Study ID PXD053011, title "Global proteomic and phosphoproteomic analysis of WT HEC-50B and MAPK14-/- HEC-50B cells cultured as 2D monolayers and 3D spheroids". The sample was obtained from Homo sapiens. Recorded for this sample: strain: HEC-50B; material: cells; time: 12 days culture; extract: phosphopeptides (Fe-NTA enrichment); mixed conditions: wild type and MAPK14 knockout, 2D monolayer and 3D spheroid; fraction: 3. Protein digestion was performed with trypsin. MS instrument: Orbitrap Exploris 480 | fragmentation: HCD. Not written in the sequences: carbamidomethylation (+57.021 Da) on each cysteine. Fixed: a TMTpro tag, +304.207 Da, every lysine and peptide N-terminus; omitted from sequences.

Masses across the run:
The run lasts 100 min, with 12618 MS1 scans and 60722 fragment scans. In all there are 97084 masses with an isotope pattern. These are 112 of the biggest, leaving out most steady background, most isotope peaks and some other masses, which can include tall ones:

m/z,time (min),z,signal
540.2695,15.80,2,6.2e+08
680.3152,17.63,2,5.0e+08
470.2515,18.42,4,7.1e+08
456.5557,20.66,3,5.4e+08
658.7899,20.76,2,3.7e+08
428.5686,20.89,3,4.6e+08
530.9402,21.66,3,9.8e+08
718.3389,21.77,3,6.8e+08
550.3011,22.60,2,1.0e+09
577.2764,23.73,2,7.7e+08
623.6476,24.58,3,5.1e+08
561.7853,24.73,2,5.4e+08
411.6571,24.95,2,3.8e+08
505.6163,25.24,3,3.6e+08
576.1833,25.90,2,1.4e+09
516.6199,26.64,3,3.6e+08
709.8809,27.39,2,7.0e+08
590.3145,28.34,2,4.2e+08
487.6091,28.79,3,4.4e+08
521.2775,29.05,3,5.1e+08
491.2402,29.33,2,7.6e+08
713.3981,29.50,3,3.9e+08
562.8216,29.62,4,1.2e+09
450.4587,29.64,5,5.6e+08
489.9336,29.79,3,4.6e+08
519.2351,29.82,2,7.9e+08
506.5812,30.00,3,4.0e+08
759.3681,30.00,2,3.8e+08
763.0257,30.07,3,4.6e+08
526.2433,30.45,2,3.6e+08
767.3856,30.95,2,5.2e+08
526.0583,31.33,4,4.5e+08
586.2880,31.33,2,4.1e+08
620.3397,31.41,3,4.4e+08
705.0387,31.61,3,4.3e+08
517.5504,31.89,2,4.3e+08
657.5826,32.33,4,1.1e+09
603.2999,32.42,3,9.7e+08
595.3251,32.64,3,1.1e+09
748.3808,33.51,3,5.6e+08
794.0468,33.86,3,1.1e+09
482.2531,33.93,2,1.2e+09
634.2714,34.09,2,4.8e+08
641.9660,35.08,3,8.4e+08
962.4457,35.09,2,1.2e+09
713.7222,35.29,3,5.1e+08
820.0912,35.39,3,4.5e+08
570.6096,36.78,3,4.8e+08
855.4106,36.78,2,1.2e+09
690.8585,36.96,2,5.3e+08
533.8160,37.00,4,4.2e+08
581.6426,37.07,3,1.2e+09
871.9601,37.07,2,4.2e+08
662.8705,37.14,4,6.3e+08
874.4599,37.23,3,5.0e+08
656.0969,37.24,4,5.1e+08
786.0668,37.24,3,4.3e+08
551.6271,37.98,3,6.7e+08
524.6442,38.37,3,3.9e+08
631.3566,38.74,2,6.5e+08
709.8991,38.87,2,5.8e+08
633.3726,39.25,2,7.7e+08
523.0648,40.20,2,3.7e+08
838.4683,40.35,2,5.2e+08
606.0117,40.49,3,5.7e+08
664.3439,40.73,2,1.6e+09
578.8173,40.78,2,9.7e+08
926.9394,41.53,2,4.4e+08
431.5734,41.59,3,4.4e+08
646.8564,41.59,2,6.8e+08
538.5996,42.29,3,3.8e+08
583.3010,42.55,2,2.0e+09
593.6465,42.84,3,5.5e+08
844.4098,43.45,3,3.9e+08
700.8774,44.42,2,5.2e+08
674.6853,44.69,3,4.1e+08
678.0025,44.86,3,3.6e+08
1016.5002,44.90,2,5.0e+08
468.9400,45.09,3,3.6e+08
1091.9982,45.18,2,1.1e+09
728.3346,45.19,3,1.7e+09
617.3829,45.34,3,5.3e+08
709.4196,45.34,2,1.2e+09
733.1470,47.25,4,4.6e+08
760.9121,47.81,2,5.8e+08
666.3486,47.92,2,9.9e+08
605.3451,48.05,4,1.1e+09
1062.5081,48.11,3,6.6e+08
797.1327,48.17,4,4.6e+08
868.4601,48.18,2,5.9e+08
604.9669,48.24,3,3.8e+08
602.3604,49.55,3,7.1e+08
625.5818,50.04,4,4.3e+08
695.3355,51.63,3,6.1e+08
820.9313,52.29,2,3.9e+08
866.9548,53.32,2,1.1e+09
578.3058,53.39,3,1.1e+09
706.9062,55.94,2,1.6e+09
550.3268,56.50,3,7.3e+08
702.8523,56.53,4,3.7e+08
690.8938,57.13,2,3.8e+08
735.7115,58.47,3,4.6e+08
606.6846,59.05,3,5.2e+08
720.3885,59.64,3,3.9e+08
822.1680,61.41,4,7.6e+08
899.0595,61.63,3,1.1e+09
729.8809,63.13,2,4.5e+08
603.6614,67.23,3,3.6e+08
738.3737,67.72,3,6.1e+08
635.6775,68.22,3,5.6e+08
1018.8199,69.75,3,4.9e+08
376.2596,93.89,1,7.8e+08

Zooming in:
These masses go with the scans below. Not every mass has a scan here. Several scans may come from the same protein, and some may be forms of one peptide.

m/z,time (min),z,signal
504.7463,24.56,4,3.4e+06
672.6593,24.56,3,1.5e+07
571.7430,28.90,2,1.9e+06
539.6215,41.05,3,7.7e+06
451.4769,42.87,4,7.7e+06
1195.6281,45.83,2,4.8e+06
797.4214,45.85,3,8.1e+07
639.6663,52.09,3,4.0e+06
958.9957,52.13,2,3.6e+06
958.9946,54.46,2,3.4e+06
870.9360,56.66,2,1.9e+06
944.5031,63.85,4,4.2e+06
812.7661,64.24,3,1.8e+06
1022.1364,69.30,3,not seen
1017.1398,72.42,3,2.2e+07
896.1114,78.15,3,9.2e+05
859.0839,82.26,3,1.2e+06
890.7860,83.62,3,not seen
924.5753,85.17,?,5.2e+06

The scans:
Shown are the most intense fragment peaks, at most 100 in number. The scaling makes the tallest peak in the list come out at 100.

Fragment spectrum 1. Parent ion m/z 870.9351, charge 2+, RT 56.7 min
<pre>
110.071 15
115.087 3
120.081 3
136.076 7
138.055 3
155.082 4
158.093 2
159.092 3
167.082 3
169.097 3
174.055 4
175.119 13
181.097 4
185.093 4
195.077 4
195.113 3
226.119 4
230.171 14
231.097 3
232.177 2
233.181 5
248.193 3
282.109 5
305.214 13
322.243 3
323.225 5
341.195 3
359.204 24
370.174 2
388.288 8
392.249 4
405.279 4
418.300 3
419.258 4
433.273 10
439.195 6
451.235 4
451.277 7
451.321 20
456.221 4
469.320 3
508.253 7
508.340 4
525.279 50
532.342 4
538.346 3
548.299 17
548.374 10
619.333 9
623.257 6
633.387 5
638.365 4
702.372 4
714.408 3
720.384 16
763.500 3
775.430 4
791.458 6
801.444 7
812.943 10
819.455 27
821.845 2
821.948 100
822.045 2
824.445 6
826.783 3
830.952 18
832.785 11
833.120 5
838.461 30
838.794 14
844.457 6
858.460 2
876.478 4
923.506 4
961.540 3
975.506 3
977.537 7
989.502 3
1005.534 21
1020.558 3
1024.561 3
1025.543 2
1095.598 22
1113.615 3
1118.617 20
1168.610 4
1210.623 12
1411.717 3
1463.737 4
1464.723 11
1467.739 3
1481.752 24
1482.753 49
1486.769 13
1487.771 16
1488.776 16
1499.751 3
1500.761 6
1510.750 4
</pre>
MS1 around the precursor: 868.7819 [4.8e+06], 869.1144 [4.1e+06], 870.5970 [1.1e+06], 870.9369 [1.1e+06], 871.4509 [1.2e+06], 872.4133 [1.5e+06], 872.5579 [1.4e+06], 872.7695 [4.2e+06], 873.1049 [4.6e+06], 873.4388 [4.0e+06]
Shortlist:
1. QDATVWIPS[+79.9663]PSR: 0.98
Peak assignments:
175.119 y1
359.204 y3
623.257 y5
433.273 b1
548.299 b2
619.333 b3
720.384 b4
819.455 b5
1005.534 b6
1118.617 b7
158.093 y1-NH3
341.195 y3-H2O
525.279 y5-H3PO4
638.365 y6-H3PO4
824.445 y7-H3PO4
923.506 y8-H3PO4
1024.561 y9-H3PO4
1095.598 y10-H3PO4
1210.623 y11-H3PO4
702.372 b4-H2O
801.444 b5-H2O
405.279 a1
791.458 a5
977.537 a6
821.948 precursor-H3PO4++
167.082 int(PS-H2O)
185.093 int(PS)
159.092 imm. W
305.214 cleaved tag

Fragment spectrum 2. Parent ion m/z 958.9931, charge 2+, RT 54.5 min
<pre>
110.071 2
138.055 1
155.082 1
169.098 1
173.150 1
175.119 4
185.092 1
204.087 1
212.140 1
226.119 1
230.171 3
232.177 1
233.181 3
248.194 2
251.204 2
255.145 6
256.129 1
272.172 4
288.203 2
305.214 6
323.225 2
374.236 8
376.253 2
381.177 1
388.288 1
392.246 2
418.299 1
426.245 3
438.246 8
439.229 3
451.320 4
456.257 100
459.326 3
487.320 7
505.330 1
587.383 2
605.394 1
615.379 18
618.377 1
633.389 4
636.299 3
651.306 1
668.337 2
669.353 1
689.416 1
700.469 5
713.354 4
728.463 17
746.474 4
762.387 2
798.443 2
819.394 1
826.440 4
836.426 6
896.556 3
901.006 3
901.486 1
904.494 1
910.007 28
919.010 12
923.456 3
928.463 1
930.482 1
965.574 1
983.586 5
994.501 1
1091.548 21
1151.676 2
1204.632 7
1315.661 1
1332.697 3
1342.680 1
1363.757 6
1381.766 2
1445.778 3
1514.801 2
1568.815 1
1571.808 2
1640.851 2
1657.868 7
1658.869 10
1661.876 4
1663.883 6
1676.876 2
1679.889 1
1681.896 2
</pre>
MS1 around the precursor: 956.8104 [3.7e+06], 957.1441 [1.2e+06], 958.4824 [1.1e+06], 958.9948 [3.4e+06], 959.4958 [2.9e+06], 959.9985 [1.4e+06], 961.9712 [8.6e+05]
Shortlist:
1. S[+79.9663]LQLPASPAPDPSPR: 0.99
Peak assignments:
175.119 y1
272.172 y2
456.257 y4
668.337 y6
836.426 y8
923.456 y9
994.501 y10
1091.548 y11
1204.632 y12
1332.697 y13
1445.778 y14
713.354 b3
826.440 b4
255.145 y2-NH3
438.246 y4-H2O
439.229 y4-NH3
651.306 y6-NH3
819.394 y8-NH3
1315.661 y13-NH3
487.320 b2-H3PO4
615.379 b3-H3PO4
728.463 b4-H3PO4
896.556 b6-H3PO4
983.586 b7-H3PO4
1151.676 b9-H3PO4
1363.757 b11-H3PO4
798.443 a4
910.007 precursor-H3PO4++
169.098 int(PA)
185.092 int(SP)
256.129 int(PAS)
381.177 int(PAPD)
305.214 cleaved tag

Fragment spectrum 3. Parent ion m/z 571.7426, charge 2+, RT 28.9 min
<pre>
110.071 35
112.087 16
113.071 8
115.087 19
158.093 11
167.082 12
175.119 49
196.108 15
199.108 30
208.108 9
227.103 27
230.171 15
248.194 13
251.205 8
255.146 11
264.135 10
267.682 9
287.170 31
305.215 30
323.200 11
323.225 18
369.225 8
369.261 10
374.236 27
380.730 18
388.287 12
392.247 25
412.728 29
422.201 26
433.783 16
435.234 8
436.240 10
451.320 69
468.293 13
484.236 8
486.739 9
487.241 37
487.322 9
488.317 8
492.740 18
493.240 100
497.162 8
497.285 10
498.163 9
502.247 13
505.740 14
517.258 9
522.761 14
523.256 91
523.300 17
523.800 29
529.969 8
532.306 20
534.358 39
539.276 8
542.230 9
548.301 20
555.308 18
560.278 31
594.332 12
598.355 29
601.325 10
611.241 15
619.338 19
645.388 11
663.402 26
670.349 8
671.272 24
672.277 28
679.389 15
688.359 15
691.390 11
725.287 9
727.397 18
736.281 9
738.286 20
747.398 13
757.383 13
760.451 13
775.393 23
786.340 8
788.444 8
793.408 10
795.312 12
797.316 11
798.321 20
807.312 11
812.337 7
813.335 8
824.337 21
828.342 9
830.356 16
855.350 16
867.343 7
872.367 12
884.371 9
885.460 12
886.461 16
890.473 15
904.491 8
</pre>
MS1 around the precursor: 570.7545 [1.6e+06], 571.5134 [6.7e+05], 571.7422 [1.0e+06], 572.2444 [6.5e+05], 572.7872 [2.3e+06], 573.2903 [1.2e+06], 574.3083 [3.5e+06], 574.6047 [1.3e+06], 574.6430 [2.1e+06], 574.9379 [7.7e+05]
Shortlist: no reliable match

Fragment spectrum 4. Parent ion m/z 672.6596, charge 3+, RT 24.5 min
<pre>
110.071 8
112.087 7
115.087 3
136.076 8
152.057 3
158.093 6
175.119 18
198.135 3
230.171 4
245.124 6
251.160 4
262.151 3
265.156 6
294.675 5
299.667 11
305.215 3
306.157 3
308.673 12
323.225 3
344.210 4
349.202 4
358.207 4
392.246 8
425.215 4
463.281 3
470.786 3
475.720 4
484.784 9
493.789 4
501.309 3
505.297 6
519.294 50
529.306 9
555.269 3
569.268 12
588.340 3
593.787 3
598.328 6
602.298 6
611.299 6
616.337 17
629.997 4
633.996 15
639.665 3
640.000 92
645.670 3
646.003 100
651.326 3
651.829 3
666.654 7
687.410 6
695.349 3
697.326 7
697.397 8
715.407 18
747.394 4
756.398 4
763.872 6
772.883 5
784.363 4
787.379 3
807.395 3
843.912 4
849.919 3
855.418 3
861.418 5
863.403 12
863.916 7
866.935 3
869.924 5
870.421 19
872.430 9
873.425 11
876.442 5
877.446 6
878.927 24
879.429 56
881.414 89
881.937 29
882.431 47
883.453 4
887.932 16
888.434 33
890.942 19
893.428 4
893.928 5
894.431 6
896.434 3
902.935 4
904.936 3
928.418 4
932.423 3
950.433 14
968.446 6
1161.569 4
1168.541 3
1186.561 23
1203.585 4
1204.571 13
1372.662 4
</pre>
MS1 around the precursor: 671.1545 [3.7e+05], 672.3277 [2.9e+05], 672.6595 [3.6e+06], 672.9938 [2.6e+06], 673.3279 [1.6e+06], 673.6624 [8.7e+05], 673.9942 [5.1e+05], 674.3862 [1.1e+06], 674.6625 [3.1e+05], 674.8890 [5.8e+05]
Shortlist:
1. SHSVPRS[+79.9663]PSQGSYSR: 0.99
Peak assignments:
175.119 y1
262.151 y2
425.215 y3
569.268 y5
697.326 y6
784.363 y7
881.414 y8
392.246 b1
529.306 b2
265.156 b2++
616.337 b3
308.673 b3++
715.407 b4
358.207 b4++
484.784 b6++
158.093 y1-NH3
245.124 y2-NH3
863.403 y8-H2O
950.433 y9-H3PO4
475.720 y9-H3PO4++
1203.585 y11-H3PO4
602.298 y11-H3PO4++
651.829 y12-H3PO4++
695.349 y13-H3PO4++
763.872 y14-H3PO4++
598.328 b3-H2O
299.667 b3-H2O++
697.397 b4-H2O
349.202 b4-H2O++
519.294 b7-H3PO4++
651.326 b9-H2O++
747.394 b12-H3PO4++
787.379 b12-H2O++
501.309 a2
588.340 a3
687.410 a4
640.000 precursor-H3PO4+++
666.654 precursor-H2O+++
110.071 imm. H
112.087 imm. R-NH3
136.076 imm. Y
305.215 cleaved tag

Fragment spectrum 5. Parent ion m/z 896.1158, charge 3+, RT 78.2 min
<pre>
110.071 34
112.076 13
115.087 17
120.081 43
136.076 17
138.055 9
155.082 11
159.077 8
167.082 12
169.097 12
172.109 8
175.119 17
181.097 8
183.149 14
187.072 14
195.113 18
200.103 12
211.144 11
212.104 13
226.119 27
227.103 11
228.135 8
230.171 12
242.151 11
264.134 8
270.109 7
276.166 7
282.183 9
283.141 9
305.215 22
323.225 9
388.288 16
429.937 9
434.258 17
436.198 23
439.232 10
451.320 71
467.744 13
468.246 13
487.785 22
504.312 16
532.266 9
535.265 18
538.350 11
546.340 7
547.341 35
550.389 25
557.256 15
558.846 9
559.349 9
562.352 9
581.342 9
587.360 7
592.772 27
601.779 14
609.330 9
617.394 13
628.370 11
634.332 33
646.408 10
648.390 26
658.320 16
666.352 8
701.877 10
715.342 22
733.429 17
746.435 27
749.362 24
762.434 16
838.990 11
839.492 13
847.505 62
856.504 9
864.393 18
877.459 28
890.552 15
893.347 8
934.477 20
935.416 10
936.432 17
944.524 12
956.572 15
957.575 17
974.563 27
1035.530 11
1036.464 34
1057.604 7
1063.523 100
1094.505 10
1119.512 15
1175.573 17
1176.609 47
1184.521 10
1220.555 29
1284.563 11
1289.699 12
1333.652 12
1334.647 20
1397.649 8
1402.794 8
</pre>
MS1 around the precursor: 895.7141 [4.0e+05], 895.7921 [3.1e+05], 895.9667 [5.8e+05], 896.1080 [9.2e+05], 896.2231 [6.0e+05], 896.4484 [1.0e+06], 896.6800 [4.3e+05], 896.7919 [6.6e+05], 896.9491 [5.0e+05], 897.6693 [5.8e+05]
Shortlist:
1. ELTNDGELILTM[+15.9949]TADDVVCTR: 0.99
Peak assignments:
175.119 y1
276.166 y2
436.198 y3
535.265 y4
634.332 y5
749.362 y6
864.393 y7
935.416 y8
1036.464 y9
1284.563 y11
1397.649 y12
434.258 b1
547.341 b2
648.390 b3
762.434 b4
877.459 b5
934.477 b6
1063.523 b7
1176.609 b8
1289.699 b9
1119.512 y10-CH4SO
1220.555 y11-CH4SO
1035.530 a7
305.215 cleaved tag

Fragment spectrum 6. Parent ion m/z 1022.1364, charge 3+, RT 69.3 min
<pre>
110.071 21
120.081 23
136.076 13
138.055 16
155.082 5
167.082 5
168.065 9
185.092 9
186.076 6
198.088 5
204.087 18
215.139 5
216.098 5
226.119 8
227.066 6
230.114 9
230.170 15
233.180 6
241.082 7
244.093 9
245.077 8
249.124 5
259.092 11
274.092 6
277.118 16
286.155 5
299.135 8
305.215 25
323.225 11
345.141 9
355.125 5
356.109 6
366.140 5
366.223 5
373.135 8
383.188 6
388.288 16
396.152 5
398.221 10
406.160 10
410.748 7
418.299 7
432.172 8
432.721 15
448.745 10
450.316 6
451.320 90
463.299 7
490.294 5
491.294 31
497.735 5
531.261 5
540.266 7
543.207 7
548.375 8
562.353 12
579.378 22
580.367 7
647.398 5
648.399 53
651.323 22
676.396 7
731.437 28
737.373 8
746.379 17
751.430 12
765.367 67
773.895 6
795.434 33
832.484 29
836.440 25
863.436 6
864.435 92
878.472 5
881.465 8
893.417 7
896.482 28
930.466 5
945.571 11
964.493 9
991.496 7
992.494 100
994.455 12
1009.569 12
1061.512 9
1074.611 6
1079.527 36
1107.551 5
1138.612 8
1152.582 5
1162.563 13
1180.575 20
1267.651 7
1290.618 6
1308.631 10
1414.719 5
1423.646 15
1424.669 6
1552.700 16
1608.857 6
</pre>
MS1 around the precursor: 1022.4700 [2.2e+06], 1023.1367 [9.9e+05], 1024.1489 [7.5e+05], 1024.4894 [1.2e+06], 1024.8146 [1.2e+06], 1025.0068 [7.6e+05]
Shortlist:
1. WCNVQSTQDEFEELTM[+15.9949]S[+79.9663]QK: 0.99
Peak assignments:
451.320 y1
579.378 y2
746.379 y3
893.417 y4
994.455 y5
497.735 y5++
1107.551 y6
491.294 b1
651.323 b2
765.367 b3
864.435 b4
992.494 b5
1079.527 b6
1180.575 b7
1308.631 b8
1552.700 b10
562.353 y2-NH3
648.399 y3-H3PO4
795.434 y4-H3PO4
398.221 y4-H3PO4++
896.482 y5-H3PO4
930.466 y5-CH4SO
448.745 y5-H3PO4++
1009.569 y6-H3PO4
1138.612 y7-H3PO4
1267.651 y8-H3PO4
1414.719 y9-H3PO4
1061.512 b6-H2O
1162.563 b7-H2O
1290.618 b8-H2O
463.299 a1
737.373 a3
836.440 a4
964.493 a5
1152.582 a7
198.088 int(QS-H2O)
215.139 int(LT)
216.098 int(QS)
227.066 int(DE-H2O)
230.114 int(TQ)
241.082 int(EE-H2O)
244.093 int(QD)
245.077 int(DE)
249.124 int(EF-CO)
259.092 int(EE)
277.118 int(EF)
345.141 int(TQD)
355.125 int(QDE-H2O)
373.135 int(QDE)
406.160 int(EFE)
432.172 int(STQD)
120.081 imm. F
305.215 cleaved tag

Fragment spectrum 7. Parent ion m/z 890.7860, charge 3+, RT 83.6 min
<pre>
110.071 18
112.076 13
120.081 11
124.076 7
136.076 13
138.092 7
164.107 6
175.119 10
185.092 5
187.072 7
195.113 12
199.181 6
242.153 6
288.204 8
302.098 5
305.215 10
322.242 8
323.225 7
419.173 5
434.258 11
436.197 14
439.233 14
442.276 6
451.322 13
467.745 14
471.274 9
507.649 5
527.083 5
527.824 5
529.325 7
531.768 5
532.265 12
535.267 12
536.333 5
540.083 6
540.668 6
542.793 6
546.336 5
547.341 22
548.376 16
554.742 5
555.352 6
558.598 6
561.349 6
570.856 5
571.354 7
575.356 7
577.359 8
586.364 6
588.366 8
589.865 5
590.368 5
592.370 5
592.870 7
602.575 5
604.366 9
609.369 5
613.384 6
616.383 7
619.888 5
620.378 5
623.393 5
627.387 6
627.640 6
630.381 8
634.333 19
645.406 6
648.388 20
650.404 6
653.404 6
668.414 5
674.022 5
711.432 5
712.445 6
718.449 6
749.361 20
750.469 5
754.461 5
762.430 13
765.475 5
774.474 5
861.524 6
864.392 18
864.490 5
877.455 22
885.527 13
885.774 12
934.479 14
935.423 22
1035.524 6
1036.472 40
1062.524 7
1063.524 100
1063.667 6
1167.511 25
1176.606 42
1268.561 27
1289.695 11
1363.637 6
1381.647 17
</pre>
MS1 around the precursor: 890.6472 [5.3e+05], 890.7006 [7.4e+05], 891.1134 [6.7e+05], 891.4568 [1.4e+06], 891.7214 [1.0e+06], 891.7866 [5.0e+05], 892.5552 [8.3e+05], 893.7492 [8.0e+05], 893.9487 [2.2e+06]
Relative to scan 5, the neutral mass is about 15.99 Da lighter. The peaks in common include scan 5's y1, y3, y4, y5, y6, y7, y8 and y9. Shifted by that mass: that scan's y11 to 1268.561, y12 to 1381.647.
Shortlist:
1. ELTNDGELILTMTADDVVCTR: 0.99
Peak assignments:
175.119 y1
436.197 y3
535.267 y4
634.333 y5
749.361 y6
864.392 y7
935.423 y8
1036.472 y9
1167.511 y10
1268.561 y11
1381.647 y12
434.258 b1
547.341 b2
648.388 b3
762.430 b4
877.455 b5
934.479 b6
1063.524 b7
1176.606 b8
1289.695 b9
419.173 y3-NH3
1363.637 y12-H2O
529.325 b2-H2O
630.381 b3-H2O
1035.524 a7
187.072 int(GE)
302.098 int(DGE)
305.215 cleaved tag

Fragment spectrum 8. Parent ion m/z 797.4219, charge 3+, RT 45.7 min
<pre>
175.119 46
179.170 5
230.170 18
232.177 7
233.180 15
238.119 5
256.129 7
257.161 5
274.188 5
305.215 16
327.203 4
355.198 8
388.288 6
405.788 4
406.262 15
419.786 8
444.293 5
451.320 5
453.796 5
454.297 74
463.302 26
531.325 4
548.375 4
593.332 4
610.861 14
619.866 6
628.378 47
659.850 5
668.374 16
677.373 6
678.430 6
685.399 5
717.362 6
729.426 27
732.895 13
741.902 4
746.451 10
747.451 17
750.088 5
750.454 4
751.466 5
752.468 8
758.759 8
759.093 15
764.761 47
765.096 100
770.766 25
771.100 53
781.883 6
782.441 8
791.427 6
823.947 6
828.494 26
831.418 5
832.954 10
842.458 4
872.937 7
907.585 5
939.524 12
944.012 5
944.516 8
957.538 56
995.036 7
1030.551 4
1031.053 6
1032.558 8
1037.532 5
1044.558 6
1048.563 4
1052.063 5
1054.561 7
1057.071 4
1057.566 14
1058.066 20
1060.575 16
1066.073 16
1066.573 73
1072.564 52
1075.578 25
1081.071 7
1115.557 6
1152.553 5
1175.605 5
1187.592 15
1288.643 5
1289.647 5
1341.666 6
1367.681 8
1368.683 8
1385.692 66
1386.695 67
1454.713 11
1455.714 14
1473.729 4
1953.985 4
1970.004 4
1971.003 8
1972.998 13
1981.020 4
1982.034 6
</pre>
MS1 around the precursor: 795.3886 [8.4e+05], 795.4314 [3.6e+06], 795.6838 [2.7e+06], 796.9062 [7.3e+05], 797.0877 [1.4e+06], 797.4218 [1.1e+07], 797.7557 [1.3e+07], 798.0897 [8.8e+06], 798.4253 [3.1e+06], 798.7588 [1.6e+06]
Shortlist:
1. TKS[+79.9663]PTDDEVTPSAVVR: 0.99
Peak assignments:
175.119 y1
274.188 y2
444.293 y4
531.325 y5
628.378 y6
729.426 y7
828.494 y8
957.538 y9
1072.564 y10
1187.592 y11
1288.643 y12
1385.692 y13
406.262 b1
419.786 b2++
659.850 b6++
717.362 b7++
781.883 b8++
831.418 b9++
257.161 y2-NH3
939.524 y9-H2O
1054.561 y10-H2O
1367.681 y13-H2O
1454.713 y14-H3PO4
944.012 y15-H3PO4++
907.585 b3-H3PO4
454.297 b3-H3PO4++
593.332 b5-H2O++
610.861 b6-H3PO4++
668.374 b7-H3PO4++
732.895 b8-H3PO4++
832.954 b10-H3PO4++
872.937 b10-H2O++
764.761 precursor-H3PO4+++
238.119 int(PSA-H2O)
256.129 int(PSA)
355.198 int(PSAV)
305.215 cleaved tag
765.096 precursor-H3PO4+++ isotope
944.516 y15-H3PO4++ isotope
1289.647 y12 isotope
1368.683 y13-H2O isotope
1386.695 y13 isotope
1455.714 y14-H3PO4 isotope

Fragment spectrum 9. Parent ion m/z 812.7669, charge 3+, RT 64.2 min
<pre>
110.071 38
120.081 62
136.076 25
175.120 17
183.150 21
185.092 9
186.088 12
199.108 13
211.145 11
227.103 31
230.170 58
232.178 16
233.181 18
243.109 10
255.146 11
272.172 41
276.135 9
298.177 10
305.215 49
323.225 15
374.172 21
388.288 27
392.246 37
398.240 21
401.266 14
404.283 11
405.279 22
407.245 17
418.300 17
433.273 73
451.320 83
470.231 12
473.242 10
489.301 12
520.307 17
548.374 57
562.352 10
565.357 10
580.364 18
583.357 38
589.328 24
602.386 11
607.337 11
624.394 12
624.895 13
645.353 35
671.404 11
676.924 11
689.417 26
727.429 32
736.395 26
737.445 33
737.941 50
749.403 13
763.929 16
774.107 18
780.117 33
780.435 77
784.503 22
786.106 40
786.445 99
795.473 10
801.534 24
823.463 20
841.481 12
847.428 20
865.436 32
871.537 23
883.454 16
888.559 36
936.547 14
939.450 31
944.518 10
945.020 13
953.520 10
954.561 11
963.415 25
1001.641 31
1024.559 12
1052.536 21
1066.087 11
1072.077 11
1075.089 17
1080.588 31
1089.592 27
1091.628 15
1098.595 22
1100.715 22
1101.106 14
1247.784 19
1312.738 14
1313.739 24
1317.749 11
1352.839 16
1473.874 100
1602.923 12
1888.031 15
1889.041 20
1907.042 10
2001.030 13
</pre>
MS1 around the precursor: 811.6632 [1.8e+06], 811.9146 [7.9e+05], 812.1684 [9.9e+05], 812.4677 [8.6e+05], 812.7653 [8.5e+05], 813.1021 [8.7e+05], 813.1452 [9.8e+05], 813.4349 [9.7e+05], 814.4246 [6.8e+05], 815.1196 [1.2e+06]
Shortlist:
1. QSS[+79.9663]FEPEFVISPRPK: 0.95
Peak assignments:
451.320 y1
548.374 y2
801.534 y4
401.266 y4++
888.559 y5
1001.641 y6
1100.715 y7
1247.784 y8
624.394 y8++
1473.874 y10
737.445 y10++
1602.923 y11
433.273 b1
520.307 b2
963.415 b5
784.503 y4-NH3
871.537 y5-NH3
953.520 y14-H3PO4++
589.328 b3-H3PO4
736.395 b4-H3PO4
865.436 b5-H3PO4
405.279 a1
780.117 precursor-H3PO4+++
298.177 int(ISP)
374.172 int(FEP)
473.242 int(PEFV)
120.081 imm. F
305.215 cleaved tag
624.895 y8++ isotope
737.941 y10++ isotope

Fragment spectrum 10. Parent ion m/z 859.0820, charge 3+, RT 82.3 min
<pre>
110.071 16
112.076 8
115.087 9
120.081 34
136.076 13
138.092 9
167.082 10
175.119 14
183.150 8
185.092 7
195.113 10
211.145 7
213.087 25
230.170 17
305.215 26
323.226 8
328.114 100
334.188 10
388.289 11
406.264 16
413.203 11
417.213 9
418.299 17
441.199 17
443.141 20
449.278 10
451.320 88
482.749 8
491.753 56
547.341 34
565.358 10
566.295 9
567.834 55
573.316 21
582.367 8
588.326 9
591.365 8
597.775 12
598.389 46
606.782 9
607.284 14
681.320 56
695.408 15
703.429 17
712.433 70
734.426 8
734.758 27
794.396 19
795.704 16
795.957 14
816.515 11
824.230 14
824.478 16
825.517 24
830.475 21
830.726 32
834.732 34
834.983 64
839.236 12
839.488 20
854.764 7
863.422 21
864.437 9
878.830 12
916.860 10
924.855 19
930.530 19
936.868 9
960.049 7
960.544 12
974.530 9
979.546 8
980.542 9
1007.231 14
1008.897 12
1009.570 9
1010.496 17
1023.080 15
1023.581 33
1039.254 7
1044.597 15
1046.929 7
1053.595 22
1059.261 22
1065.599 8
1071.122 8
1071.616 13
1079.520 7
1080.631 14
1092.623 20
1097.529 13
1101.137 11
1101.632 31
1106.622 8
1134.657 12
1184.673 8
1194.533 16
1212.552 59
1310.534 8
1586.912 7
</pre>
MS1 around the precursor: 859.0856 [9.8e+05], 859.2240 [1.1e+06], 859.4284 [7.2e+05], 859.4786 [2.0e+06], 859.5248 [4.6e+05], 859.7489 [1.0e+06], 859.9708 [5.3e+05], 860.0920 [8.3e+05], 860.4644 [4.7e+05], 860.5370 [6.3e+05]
Shortlist:
1. TCDIS[+79.9663]FSDPDDLLNFK: 0.90
2. TCDISFS[+79.9663]DPDDLLNFK: 0.05
Positional isomers that this scan does not fully resolve.
Peak assignments under the best match:
451.320 y1
598.389 y2
712.433 y3
825.517 y4
406.264 b1
566.295 b2
681.320 b3
1310.534 b8
695.408 y3-NH3
863.422 b5-H3PO4
1010.496 b6-H3PO4
1097.529 b7-H3PO4
1212.552 b8-H3PO4
328.114 int(DPD)
441.199 int(PDDL)
443.141 int(DPDD)
120.081 imm. F
305.215 cleaved tag

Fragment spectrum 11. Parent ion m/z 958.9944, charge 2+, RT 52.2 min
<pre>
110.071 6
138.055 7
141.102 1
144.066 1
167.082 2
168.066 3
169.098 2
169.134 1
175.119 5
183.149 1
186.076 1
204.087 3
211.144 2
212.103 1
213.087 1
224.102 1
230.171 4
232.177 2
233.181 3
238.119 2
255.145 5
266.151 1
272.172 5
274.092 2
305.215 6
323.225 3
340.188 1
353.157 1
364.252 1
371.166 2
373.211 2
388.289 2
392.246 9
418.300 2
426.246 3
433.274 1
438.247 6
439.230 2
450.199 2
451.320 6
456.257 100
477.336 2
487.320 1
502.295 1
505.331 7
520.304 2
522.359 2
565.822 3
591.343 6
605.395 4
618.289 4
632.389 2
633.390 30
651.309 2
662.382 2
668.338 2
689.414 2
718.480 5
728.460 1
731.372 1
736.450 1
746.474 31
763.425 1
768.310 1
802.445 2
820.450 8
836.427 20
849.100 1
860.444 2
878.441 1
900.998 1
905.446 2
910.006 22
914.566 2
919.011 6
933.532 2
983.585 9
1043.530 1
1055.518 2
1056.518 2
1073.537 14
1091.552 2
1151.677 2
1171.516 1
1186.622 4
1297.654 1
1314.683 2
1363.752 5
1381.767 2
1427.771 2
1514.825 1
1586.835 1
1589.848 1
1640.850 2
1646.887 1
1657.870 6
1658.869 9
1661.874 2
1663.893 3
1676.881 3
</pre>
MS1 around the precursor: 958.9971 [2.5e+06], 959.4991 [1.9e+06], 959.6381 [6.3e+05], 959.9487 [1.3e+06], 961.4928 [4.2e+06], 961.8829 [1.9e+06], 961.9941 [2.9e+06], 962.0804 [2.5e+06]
The same precursor as scan 2, but 2 min earlier. A modification may sit on another residue here, which would move the fragments between the two sites. Shared peaks include that scan's y1, y2, y4, y6 and y8.
Shortlist:
1. SLQLPAS[+79.9663]PAPDPSPR: 0.99
Peak assignments:
175.119 y1
272.172 y2
456.257 y4
668.338 y6
836.427 y8
1171.516 y11
392.246 b1
505.331 b2
633.390 b3
746.474 b4
914.566 b6
255.145 y2-NH3
438.247 y4-H2O
439.230 y4-NH3
651.309 y6-NH3
905.446 y9-H3PO4
1073.537 y11-H3PO4
1186.622 y12-H3PO4
1314.683 y13-H3PO4
1427.771 y14-H3PO4
487.320 b2-H2O
728.460 b4-H2O
983.585 b7-H3PO4
1151.677 b9-H3PO4
1363.752 b11-H3PO4
364.252 a1
477.336 a2
605.395 a3
718.480 a4
910.006 precursor-H3PO4++
141.102 int(PA-CO)
169.098 int(PA)
183.149 int(LP-CO)
211.144 int(LP)
213.087 int(PD)
266.151 int(PAP)
305.215 cleaved tag

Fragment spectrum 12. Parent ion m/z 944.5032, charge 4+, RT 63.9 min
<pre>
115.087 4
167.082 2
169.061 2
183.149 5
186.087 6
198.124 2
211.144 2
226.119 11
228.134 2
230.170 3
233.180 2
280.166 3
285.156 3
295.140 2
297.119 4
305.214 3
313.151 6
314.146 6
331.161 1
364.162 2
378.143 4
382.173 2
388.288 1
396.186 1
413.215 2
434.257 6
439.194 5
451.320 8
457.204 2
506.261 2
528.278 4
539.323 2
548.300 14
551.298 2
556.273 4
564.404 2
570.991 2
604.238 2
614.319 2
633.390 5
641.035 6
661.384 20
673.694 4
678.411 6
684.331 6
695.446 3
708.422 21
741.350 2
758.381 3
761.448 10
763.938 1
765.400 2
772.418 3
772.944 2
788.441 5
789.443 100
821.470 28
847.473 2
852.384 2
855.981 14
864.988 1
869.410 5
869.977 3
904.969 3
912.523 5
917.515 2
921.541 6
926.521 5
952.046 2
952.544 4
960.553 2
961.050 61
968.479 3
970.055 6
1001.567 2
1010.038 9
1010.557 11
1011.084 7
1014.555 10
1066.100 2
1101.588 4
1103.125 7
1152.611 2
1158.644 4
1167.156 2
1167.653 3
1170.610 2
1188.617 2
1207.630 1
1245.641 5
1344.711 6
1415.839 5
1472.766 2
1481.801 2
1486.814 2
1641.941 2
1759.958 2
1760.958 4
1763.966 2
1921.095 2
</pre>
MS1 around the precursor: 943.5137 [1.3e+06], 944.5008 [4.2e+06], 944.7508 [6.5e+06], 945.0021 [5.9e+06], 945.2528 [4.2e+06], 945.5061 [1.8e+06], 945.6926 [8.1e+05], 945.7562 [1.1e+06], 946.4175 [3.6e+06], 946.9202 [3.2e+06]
Shortlist:
1. ENLQPQSSGVQGQVPIS[+79.9663]PEPLQRPEMLK: 0.99
Peak assignments:
451.320 y1
564.404 y2
695.446 y3
921.541 y5
539.323 y6++
1415.839 y9
708.422 y9++
772.944 y10++
1641.941 y11
821.470 y11++
904.969 y12++
1010.038 y14++
673.694 y14+++
434.257 b1
548.300 b2
661.384 b3
789.443 b4
1014.555 b6
1101.588 b7
1188.617 b8
1245.641 b9
1344.711 b10
1472.766 b11
763.938 y10-H2O++
855.981 y12-H3PO4++
912.523 y13-H3PO4++
1921.095 y14-H3PO4
961.050 y14-H3PO4++
1103.125 y17-H3PO4++
1167.156 y18-H3PO4++
1207.630 y18-NH3++
772.418 b4-NH3
1170.610 b8-H2O
633.390 a3
761.448 a4
183.149 int(PI-CO)
186.087 int(QG)
198.124 int(QP-CO)
211.144 int(PI)
226.119 int(QP)
228.134 int(NL)
285.156 int(GVQ)
295.140 int(PQS-H2O)
313.151 int(PQS)
314.146 int(QGQ)
331.161 int(SSGV)
378.143 int(PIS[+79.9663])
413.215 int(VQGQ)
457.204 int(PQSSG)
556.273 int(PQSSGV)
604.238 int(PIS[+79.9663]PE)
305.214 cleaved tag
1167.653 y18-H3PO4++ isotope

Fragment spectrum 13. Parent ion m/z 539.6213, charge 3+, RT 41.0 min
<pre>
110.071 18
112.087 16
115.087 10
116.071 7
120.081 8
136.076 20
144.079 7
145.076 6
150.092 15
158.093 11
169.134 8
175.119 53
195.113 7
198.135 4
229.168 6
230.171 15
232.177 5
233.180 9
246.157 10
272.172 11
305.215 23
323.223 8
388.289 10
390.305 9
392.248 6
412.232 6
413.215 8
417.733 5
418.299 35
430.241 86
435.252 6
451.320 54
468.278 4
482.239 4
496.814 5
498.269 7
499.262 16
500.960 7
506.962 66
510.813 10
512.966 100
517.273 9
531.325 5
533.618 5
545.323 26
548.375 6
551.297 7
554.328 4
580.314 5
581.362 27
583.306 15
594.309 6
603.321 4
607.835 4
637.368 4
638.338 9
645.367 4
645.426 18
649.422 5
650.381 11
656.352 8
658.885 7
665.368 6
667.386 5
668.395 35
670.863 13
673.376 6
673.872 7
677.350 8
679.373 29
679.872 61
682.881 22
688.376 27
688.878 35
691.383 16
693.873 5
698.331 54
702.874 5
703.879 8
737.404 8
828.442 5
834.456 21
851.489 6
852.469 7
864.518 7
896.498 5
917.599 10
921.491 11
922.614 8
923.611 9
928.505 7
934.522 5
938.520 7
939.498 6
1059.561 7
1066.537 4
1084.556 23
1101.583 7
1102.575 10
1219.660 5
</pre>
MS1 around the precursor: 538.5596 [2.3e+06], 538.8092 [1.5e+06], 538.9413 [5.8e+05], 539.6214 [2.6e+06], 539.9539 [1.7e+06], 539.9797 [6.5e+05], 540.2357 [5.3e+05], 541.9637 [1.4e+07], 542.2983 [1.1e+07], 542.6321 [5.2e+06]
Shortlist:
1. IYSPVRS[+79.9663]PSAR: 0.75
2. IYS[+79.9663]PVRSPSAR: 0.25
Positional isomers that this scan does not fully resolve.
Peak assignments under the best match:
175.119 y1
246.157 y2
430.241 y4
418.299 b1
581.362 b2
668.395 b3
864.518 b5
510.813 b6++
594.309 b7++
158.093 y1-NH3
412.232 y4-H2O
413.215 y4-NH3
499.262 y5-H3PO4
851.489 y8-H3PO4
938.520 y9-H3PO4
1101.583 y10-H3PO4
551.297 y10-H3PO4++
650.381 b3-H2O
545.323 b7-H3PO4++
637.368 b9-H3PO4++
677.350 b9-H2O++
390.305 a1
506.962 precursor-H3PO4+++
533.618 precursor-H2O+++
112.087 imm. R-NH3
136.076 imm. Y
305.215 cleaved tag

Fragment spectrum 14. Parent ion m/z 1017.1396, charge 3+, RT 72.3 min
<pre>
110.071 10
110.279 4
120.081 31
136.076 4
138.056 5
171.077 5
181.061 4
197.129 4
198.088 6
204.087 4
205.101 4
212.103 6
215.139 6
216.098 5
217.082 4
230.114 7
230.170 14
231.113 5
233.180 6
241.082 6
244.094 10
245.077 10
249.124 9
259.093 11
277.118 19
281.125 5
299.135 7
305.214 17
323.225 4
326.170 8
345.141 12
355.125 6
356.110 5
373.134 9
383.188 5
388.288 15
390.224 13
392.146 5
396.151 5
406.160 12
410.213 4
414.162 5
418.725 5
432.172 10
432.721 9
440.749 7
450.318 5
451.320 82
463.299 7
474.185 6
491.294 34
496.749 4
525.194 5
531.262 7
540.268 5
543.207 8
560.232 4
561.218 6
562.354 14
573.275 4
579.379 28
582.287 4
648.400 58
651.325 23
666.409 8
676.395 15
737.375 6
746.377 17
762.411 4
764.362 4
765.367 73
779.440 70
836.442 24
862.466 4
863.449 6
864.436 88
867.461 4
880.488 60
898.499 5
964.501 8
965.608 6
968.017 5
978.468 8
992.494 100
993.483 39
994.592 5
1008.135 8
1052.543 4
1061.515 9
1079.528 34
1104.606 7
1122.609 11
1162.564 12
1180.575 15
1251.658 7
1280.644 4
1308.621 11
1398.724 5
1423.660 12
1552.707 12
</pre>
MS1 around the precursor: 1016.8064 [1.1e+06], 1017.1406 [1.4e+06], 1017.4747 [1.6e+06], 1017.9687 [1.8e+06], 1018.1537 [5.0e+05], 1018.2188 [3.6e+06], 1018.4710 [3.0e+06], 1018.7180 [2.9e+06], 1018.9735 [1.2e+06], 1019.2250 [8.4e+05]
Shortlist:
1. WCNVQSTQDEFEELTMS[+79.9663]QK isolated at M+1: 0.99
Peak assignments:
451.320 y1
579.379 y2
746.377 y3
978.468 y5
491.294 b1
651.325 b2
765.367 b3
864.436 b4
992.494 b5
1079.528 b6
1180.575 b7
1423.660 b9
1552.707 b10
562.354 y2-NH3
648.400 y3-H3PO4
779.440 y4-H3PO4
390.224 y4-H3PO4++
880.488 y5-H3PO4
440.749 y5-H3PO4++
1122.609 y7-H3PO4
1251.658 y8-H3PO4
1398.724 y9-H3PO4
1061.515 b6-H2O
1162.564 b7-H2O
463.299 a1
737.375 a3
836.442 a4
964.501 a5
197.129 int(LT-H2O)
198.088 int(QS-H2O)
212.103 int(TQ-H2O)
215.139 int(LT)
216.098 int(QS)
217.082 int(DE-CO)
230.114 int(TQ)
241.082 int(EE-H2O)
244.094 int(QD)
245.077 int(DE)
249.124 int(EF-CO)
259.093 int(EE)
277.118 int(EF)
345.141 int(TQD)
355.125 int(QDE-H2O)
373.134 int(QDE)
392.146 int(DEF)
406.160 int(EFE)
432.172 int(STQD)
474.185 int(TQDE)
120.081 imm. F
305.214 cleaved tag

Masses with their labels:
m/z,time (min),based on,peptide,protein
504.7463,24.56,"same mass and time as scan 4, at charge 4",SHSVPRS[+79.9663]PSQGSYSR,PLEKHA6
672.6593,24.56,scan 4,SHSVPRS[+79.9663]PSQGSYSR,PLEKHA6
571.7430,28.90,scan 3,unassigned,-
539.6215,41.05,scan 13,IYSPVRS[+79.9663]PSAR (site uncertain),PLEKHA6
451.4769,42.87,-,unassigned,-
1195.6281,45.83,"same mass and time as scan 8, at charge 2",TKS[+79.9663]PTDDEVTPSAVVR,PLEKHA6
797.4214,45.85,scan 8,TKS[+79.9663]PTDDEVTPSAVVR,PLEKHA6
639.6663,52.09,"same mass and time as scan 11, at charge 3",SLQLPAS[+79.9663]PAPDPSPR,PLEKHA6
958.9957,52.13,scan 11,SLQLPAS[+79.9663]PAPDPSPR,PLEKHA6
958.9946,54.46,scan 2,S[+79.9663]LQLPASPAPDPSPR,PLEKHA6
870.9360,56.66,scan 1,QDATVWIPS[+79.9663]PSR,PLEKHA6
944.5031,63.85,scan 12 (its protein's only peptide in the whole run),ENLQPQSSGVQGQVPIS[+79.9663]PEPLQRPEMLK,CUEDC2 (rests on one peptide)
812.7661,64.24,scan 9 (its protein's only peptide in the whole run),QSS[+79.9663]FEPEFVISPRPK,RMI1 (rests on one peptide)
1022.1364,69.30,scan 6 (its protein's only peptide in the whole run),WCNVQSTQDEFEELTM[+15.9949]S[+79.9663]QK,DCK (rests on one peptide)
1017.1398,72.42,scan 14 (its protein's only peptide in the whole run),WCNVQSTQDEFEELTMS[+79.9663]QK isolated at M+1,DCK (rests on one peptide)
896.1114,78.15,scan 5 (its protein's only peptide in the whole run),ELTNDGELILTM[+15.9949]TADDVVCTR,CRABP2 (rests on one peptide)
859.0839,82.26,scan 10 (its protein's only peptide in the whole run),TCDIS[+79.9663]FSDPDDLLNFK (site uncertain),UBE2M (rests on one peptide)
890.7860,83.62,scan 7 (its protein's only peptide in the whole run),ELTNDGELILTMTADDVVCTR,CRABP2 (rests on one peptide)
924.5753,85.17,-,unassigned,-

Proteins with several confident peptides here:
- Scans 1, 2, 4, 8, 11 and 13: 5 peptides of Pleckstrin homology domain-containing family A member 6 (PLEKHA6, Q9Y2H5). These scans cover residues 418-429, 453-467, 470-480, 775-790 and 842-856 of its 1048 residues.